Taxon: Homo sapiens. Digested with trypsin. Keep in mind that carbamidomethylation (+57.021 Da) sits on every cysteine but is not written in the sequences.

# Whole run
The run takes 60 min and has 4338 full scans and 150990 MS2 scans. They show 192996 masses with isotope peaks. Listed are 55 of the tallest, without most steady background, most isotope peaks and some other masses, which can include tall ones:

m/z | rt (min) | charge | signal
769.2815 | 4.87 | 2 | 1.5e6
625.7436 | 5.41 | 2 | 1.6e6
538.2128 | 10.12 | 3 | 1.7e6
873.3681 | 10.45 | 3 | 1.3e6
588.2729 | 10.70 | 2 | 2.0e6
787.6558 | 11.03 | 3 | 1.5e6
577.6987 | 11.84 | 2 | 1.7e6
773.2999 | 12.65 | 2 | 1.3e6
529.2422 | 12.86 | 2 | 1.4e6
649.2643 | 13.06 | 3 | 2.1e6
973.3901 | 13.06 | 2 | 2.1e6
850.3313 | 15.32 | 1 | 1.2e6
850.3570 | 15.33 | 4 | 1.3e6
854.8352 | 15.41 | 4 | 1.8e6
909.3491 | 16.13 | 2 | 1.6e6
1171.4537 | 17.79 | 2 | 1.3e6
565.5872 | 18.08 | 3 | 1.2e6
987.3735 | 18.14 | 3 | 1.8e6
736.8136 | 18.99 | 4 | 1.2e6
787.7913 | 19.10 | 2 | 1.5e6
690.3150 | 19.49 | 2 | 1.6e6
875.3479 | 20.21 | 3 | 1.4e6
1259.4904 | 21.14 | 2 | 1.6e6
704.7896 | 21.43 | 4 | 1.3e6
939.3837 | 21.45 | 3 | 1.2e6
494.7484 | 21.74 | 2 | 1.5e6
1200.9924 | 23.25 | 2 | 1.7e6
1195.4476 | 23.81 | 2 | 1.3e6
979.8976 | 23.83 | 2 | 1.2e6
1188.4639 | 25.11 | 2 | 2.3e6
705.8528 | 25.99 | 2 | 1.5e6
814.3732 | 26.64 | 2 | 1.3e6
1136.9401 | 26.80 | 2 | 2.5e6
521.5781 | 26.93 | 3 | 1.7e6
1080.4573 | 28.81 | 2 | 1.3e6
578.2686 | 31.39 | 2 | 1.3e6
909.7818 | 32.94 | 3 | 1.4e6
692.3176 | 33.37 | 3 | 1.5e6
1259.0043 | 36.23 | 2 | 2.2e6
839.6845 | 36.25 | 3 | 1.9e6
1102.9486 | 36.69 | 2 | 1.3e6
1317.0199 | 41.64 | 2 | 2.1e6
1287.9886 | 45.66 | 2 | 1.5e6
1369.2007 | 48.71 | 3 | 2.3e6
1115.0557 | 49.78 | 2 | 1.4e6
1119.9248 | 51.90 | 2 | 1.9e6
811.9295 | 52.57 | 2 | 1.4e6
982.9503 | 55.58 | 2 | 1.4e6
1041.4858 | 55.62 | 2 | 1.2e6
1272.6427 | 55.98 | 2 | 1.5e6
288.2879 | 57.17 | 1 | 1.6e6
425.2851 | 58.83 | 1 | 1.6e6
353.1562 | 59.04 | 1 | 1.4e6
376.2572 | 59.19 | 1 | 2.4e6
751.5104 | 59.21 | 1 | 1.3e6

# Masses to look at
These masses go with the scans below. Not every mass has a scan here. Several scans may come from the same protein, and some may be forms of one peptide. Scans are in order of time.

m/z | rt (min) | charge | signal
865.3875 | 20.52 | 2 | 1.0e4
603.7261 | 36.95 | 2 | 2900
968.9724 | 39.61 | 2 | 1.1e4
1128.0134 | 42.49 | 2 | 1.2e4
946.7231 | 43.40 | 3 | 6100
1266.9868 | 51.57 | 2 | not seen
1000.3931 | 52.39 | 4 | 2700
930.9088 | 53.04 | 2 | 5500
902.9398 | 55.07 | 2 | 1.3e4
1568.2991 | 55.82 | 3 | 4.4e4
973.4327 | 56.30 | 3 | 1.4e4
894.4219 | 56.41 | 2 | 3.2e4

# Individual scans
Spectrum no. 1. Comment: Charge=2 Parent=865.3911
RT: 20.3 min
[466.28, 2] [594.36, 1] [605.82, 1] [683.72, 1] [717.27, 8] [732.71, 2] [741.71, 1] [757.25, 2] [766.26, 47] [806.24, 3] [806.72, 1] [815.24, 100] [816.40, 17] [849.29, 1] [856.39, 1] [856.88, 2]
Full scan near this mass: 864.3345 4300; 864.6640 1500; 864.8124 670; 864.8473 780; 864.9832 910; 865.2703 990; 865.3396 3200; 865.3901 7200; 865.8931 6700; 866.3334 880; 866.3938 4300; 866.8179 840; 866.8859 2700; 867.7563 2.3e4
Call: (-17.03)-QQS(+79.97)IEDKEDKPPPR
Probability correct: 60%
Fragment ions: 466.28 y4, 594.36 y5, 816.40 precursor-H3PO4²⁺, 856.39 precursor-H2O²⁺, 856.88 precursor-NH3²⁺

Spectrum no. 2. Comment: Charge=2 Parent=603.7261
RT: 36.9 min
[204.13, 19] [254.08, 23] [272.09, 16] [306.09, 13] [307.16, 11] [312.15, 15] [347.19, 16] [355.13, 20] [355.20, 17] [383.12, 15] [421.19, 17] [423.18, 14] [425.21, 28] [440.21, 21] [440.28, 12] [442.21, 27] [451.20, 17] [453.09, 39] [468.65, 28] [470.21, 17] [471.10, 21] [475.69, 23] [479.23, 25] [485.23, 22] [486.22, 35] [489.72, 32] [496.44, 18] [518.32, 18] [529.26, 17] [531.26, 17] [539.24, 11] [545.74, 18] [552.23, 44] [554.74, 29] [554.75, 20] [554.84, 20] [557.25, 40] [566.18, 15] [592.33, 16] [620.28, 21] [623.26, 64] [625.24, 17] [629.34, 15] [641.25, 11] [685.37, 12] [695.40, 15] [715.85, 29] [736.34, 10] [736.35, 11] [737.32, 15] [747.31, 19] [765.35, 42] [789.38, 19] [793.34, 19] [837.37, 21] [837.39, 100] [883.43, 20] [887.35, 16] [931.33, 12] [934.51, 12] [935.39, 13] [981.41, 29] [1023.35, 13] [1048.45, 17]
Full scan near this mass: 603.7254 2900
Call: S(+79.97)SDTLAMDMR
Probability correct: 55%
Next best: SS(+79.97)DTLAMDMR, probability 45%
Fragment ions (first sequence): 272.09 b3-H3PO4, 421.19 y3, 471.10 b4, 486.22 b5-H3PO4, 552.23 y4, 554.75 precursor-H3PO4²⁺, 557.25 b6-H3PO4, 566.18 b5-H2O, 623.26 y5, 736.35 y6, 837.39 y7, 935.39 y8-NH3

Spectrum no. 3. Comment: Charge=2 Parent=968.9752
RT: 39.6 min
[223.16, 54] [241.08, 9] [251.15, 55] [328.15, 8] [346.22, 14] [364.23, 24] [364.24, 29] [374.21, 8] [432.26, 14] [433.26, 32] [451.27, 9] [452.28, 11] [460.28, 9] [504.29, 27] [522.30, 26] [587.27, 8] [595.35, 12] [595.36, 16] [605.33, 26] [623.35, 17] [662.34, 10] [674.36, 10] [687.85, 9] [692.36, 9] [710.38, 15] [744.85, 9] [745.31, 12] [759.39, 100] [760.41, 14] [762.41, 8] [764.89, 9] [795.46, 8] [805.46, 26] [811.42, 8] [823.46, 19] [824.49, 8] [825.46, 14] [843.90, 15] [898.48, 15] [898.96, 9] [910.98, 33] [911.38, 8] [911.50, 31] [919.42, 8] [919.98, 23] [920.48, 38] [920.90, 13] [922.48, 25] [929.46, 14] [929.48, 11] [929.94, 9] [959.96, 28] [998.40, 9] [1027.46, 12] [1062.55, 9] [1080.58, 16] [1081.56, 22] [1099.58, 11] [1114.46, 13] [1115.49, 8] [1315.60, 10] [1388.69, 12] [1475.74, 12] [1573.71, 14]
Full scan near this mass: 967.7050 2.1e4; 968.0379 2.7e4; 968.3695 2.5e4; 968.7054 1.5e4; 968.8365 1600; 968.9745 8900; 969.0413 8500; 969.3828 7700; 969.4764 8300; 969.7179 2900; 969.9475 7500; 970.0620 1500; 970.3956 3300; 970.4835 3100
Call: HIISATSLSTS(+79.97)PTELGSR
Probability correct: 95%
Fragment ions: 223.16 a2, 251.15 b2, 328.15 internal PTE, 346.22 b3-H2O, 364.23 b3, 432.26 y4, 433.26 b4-H2O, 451.27 b4, 504.29 b5-H2O, 522.30 b5, 605.33 b6-H2O, 623.35 b6, 662.34 y6, 692.36 b7-H2O, 710.38 b7, 759.39 y7, 795.46 a8, 805.46 b8-H2O, 823.46 b8, 843.90 y16²⁺, 919.98 precursor-H3PO4²⁺, 920.48 precursor-H3PO4²⁺ M+1, 929.46 y9-H3PO4, 959.96 precursor-H2O²⁺, 1027.46 y9, 1080.58 b11-H3PO4, 1114.46 y10, 1388.69 y14-H3PO4, 1475.74 y15-H3PO4, 1573.71 y15

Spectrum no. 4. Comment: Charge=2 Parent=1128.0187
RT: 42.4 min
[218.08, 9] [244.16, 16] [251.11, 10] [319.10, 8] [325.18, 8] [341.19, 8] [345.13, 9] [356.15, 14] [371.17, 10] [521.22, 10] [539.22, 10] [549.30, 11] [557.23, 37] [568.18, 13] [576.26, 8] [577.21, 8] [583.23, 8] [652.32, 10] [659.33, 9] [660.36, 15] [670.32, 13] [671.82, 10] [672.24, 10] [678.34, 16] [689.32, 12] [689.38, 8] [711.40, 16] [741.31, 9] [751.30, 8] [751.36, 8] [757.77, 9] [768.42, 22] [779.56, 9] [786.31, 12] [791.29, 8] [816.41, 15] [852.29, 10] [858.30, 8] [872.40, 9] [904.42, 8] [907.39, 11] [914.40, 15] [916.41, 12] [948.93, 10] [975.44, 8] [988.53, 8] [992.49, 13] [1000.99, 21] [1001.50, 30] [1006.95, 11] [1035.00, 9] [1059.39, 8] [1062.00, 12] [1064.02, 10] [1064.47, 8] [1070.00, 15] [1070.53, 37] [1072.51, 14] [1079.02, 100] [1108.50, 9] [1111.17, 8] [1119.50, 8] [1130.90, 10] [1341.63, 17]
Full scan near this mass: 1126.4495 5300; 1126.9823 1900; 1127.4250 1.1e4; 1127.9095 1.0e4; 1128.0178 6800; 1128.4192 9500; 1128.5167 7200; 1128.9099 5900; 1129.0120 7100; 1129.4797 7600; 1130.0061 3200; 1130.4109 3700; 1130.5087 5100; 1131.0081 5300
Call: S(+79.97)SPYGTLKPEEMSGPGLAEPK
Probability correct: 75%
Next best: SS(+79.97)PYGTLKPEEMSGPGLAEPK, probability 15%
Fragment ions (first sequence): 244.16 y2, 325.18 internal GPGL, 356.15 internal PEE, 711.40 y7, 768.42 y8, 786.31 b7, 816.41 b8-H3PO4, 914.40 b8, 992.49 y19-NH3²⁺, 1000.99 y19²⁺, 1001.50 y19²⁺ M+1, 1079.02 precursor-H3PO4²⁺, 1119.50 precursor-NH3²⁺, 1341.63 y13

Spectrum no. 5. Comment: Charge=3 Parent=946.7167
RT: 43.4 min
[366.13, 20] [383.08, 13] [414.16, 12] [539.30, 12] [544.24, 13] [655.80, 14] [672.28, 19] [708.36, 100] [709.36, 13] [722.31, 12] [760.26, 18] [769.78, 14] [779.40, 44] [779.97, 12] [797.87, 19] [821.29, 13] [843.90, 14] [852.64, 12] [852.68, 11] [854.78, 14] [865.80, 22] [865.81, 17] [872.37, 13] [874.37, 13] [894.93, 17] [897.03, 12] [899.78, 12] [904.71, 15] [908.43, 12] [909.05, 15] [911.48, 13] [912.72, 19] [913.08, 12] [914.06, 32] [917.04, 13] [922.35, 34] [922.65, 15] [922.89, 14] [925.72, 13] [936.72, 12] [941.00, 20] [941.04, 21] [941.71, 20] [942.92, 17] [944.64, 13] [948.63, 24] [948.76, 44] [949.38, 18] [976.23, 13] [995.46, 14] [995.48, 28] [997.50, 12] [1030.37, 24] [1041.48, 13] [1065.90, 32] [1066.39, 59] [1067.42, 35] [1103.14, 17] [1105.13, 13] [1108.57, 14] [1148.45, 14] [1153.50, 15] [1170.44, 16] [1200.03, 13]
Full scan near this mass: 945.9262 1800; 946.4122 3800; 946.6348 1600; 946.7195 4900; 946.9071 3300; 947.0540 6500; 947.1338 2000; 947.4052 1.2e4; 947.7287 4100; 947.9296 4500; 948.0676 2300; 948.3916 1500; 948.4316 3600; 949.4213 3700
Call: HETS(+79.97)DHEAEEPDCIISEAPTSPLGH
Probability correct: 70%
Next best: HET(+79.97)SDHEAEEPDCIISEAPTSPLGH, probability 20%
Fragment ions (first sequence): 708.36 y7, 760.26 b13-H3PO4²⁺, 779.40 y8, 865.80 b14²⁺, 908.43 y9, 914.06 precursor-H3PO4³⁺, 922.35 b15²⁺, 941.04 precursor-NH3³⁺, 995.48 y10, 1030.37 b17²⁺, 1065.90 b18²⁺, 1066.39 b18²⁺ M+1, 1108.57 y11

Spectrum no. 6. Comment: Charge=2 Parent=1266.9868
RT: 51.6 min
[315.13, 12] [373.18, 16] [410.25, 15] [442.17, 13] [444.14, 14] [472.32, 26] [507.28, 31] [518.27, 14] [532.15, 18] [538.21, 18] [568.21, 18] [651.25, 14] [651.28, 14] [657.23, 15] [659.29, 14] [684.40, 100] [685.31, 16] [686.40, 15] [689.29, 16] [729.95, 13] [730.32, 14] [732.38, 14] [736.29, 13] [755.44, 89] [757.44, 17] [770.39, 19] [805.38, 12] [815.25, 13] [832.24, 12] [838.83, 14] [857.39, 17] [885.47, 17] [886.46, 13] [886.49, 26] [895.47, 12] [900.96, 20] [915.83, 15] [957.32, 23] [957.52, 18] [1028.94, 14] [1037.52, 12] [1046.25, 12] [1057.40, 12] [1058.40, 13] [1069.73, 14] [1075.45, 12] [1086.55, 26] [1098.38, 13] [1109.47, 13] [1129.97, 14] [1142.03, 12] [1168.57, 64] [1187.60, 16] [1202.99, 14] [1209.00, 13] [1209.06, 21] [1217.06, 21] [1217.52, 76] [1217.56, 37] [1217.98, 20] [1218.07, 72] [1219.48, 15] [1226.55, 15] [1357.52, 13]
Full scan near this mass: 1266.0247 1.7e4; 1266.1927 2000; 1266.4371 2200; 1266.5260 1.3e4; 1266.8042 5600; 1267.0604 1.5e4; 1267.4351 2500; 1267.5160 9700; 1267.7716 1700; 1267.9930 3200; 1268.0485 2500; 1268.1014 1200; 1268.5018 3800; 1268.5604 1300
Call: GDDEDACS(+79.97)DTEATEAMAPDILAR
Probability correct: 45%
Next best: GDDEDACSDT(+79.97)EATEAMAPDILAR, probability 40%
Fragment ions (first sequence): 472.32 y4, 532.15 b5, 684.40 y6, 755.44 y7, 832.24 b8-H3PO4, 886.49 y8, 957.52 y9, 1086.55 y10, 1187.60 y11

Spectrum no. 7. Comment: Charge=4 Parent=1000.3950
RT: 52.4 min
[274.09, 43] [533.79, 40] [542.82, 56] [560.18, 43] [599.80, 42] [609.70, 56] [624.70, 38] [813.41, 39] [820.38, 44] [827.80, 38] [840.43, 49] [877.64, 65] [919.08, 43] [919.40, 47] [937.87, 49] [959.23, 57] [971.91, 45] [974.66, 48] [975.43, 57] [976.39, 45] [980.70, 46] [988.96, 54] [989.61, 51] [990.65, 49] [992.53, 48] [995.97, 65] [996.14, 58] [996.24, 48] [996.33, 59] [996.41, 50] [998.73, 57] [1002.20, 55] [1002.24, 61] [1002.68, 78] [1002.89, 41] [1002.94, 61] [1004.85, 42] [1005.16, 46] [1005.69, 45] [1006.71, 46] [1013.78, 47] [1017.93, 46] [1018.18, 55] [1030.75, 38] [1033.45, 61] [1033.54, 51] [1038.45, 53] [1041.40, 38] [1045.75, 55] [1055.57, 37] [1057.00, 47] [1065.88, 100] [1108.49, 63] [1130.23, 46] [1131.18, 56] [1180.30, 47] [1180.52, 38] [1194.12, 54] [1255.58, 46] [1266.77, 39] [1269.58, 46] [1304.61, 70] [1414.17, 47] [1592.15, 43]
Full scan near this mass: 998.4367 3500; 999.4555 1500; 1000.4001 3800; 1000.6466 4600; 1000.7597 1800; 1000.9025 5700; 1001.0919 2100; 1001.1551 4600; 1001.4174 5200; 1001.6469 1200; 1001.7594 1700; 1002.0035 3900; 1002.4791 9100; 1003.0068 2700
Call: unassigned

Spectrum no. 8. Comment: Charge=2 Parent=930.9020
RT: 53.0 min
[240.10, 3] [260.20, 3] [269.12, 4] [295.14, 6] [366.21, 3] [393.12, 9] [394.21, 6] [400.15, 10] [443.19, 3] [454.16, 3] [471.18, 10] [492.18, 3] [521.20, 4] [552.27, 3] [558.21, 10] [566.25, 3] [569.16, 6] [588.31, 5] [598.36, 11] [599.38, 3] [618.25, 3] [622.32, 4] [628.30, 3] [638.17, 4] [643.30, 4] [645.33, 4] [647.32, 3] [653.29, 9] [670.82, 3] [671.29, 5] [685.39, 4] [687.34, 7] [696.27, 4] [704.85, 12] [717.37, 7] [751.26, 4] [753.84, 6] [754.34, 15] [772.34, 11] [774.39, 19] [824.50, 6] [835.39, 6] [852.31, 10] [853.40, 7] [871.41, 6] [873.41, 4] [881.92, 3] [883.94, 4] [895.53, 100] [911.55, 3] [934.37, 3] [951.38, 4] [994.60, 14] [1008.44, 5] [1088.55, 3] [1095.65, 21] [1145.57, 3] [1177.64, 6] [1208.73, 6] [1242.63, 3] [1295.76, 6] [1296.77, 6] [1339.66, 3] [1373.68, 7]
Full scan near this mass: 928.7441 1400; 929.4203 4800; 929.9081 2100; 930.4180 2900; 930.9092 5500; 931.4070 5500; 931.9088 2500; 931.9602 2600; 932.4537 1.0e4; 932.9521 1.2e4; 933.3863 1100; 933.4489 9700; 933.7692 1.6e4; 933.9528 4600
Call: S(+79.97)NDGWTPLHVAAHYGR
Probability correct: 50%
Next best: GNAESQHVEHEFYGEK, probability 10%; SNDGWTPLHVAAHY(+79.97)GR, probability 5%
Fragment ions (first sequence): 853.40 b8-H3PO4, 881.92 precursor-H3PO4²⁺, 951.38 b8

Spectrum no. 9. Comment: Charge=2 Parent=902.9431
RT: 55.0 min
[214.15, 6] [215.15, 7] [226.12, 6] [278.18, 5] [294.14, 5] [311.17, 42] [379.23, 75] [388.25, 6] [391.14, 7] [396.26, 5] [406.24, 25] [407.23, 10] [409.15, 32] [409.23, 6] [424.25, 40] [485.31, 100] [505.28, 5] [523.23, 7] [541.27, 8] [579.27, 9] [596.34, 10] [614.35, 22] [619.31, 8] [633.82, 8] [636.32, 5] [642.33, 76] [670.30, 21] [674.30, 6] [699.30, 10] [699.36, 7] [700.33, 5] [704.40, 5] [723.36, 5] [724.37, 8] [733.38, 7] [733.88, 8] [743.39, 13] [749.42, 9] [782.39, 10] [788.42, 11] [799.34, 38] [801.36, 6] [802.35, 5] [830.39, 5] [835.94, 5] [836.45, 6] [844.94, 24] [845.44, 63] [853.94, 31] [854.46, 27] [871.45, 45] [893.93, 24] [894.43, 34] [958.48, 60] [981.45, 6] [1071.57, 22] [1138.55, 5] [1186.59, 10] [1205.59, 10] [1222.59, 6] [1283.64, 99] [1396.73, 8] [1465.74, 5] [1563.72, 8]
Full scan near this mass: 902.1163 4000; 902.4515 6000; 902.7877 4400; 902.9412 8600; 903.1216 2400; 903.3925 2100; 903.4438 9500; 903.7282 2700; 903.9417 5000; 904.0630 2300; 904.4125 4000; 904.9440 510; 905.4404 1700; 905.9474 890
Call: QIS(+79.97)LPDLSQEEPQLK
Probability correct: 99%
Fragment ions: 226.12 internal PQ, 311.17 b3-H3PO4, 388.25 y3, 391.14 b3-H2O, 409.15 b3, 424.25 b4-H3PO4, 485.31 y4, 596.34 y5-H2O, 614.35 y5, 633.82 y11-NH3²⁺, 642.33 y11²⁺, 670.30 internal PDLSQE, 733.38 y13-H3PO4²⁺, 733.88 y13-H3PO4²⁺ M+1, 743.39 y6, 749.42 b7-H3PO4, 830.39 y14-NH3²⁺, 836.45 b8-H3PO4, 853.94 precursor-H3PO4²⁺, 871.45 y7, 893.93 precursor-H2O²⁺, 894.43 precursor-NH3²⁺, 958.48 y8, 1071.57 y9, 1186.59 y10, 1222.59 b11-H3PO4, 1283.64 y11, 1396.73 y12, 1465.74 y13-H3PO4, 1563.72 y13

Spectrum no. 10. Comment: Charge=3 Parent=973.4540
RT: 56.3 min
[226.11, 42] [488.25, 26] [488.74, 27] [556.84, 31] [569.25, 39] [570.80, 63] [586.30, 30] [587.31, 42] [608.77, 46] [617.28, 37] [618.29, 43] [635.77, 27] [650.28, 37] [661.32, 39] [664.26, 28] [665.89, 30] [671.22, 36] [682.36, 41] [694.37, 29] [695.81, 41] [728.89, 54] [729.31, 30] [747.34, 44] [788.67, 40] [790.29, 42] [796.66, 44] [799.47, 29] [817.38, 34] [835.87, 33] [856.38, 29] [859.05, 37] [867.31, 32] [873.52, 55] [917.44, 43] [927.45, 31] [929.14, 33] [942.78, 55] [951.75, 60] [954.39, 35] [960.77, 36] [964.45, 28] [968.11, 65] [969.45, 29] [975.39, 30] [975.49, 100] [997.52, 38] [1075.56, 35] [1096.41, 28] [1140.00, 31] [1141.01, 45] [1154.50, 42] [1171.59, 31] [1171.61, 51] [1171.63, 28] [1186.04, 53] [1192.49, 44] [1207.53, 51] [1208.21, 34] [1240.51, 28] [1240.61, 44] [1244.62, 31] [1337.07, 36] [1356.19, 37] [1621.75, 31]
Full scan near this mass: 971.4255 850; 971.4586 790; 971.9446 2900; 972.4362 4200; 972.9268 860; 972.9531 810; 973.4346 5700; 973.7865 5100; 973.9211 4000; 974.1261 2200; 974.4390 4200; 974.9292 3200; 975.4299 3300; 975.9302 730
Call: unidentified

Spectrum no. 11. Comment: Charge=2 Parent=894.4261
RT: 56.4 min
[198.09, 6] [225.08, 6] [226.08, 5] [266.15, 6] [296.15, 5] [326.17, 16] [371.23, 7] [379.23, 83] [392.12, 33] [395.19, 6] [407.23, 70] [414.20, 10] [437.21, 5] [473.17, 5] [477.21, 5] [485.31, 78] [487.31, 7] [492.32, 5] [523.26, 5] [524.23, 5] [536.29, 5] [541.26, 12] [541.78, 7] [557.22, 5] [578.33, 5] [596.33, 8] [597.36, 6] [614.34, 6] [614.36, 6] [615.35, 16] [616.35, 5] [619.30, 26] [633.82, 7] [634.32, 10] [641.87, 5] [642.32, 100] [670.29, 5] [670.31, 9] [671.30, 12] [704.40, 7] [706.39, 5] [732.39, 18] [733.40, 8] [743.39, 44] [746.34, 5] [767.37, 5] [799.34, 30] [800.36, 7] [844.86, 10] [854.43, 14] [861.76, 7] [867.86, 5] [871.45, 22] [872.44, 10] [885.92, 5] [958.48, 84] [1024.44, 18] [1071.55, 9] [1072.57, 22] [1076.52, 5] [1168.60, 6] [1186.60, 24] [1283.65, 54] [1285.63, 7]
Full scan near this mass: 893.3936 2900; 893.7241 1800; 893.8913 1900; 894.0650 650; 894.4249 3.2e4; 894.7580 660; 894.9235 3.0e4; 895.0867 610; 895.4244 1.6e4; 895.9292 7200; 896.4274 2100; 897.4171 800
Compared with scan 9, the neutral mass is about 17.03 Da lighter. The peaks in common include that scan's y5, y6, y7, y8, y9, y10, y11 and y11²⁺. Shifted by that mass: scan 9's b3 to 392.12.
Call: (-17.03)-QIS(+79.97)LPDLSQEEPQLK
Probability correct: 99%
Fragment ions: 371.23 y3-NH3, 392.12 b3, 407.23 b4-H3PO4, 485.31 y4, 536.29 y9²⁺, 541.26 internal PDLSQ, 596.33 y5-H2O, 614.36 y5, 619.30 b6-H3PO4, 633.82 y11-NH3²⁺, 634.32 y11-NH3²⁺ M+1, 642.32 y11²⁺, 670.31 internal PDLSQE, 732.39 b7-H3PO4, 743.39 y6, 854.43 y7-NH3, 871.45 y7, 885.92 precursor-NH3²⁺, 958.48 y8, 1071.55 y9, 1076.52 b10-H3PO4, 1168.60 y10-H2O, 1186.60 y10, 1283.65 y11

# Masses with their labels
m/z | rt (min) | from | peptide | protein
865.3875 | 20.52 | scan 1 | (-17.03)-QQS(+79.97)IEDKEDKPPPR (uncertain) | PRRC2B, if the peptide is right
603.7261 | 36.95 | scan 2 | S(+79.97)SDTLAMDMR (site uncertain) | PRRC2B
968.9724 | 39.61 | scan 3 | HIISATSLSTS(+79.97)PTELGSR | PRRC2B
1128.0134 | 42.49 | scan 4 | S(+79.97)SPYGTLKPEEMSGPGLAEPK (site uncertain) | PRRC2B
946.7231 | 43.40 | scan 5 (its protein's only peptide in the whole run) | HETS(+79.97)DHEAEEPDCIISEAPTSPLGH (site uncertain) | DNMBP (rests on one peptide)
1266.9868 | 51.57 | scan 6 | GDDEDACS(+79.97)DTEATEAMAPDILAR (site uncertain) | PPP1R2
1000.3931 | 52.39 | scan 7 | not assigned | -
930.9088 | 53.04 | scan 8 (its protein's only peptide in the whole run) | S(+79.97)NDGWTPLHVAAHYGR (uncertain) | ASB7, if the peptide is right (rests on one peptide)
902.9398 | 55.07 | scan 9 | QIS(+79.97)LPDLSQEEPQLK | MTFR1
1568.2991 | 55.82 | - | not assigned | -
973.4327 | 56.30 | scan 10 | not assigned | -
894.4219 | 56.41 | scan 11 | (-17.03)-QIS(+79.97)LPDLSQEEPQLK | MTFR1

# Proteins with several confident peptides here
- Scans 2, 3 and 4: 3 peptides of Protein PRRC2B (PRRC2B, Q5JSZ5). These scans cover residues 216-233, 764-773 and 1690-1710 of its 2229 residues. Scan 1 may belong here too.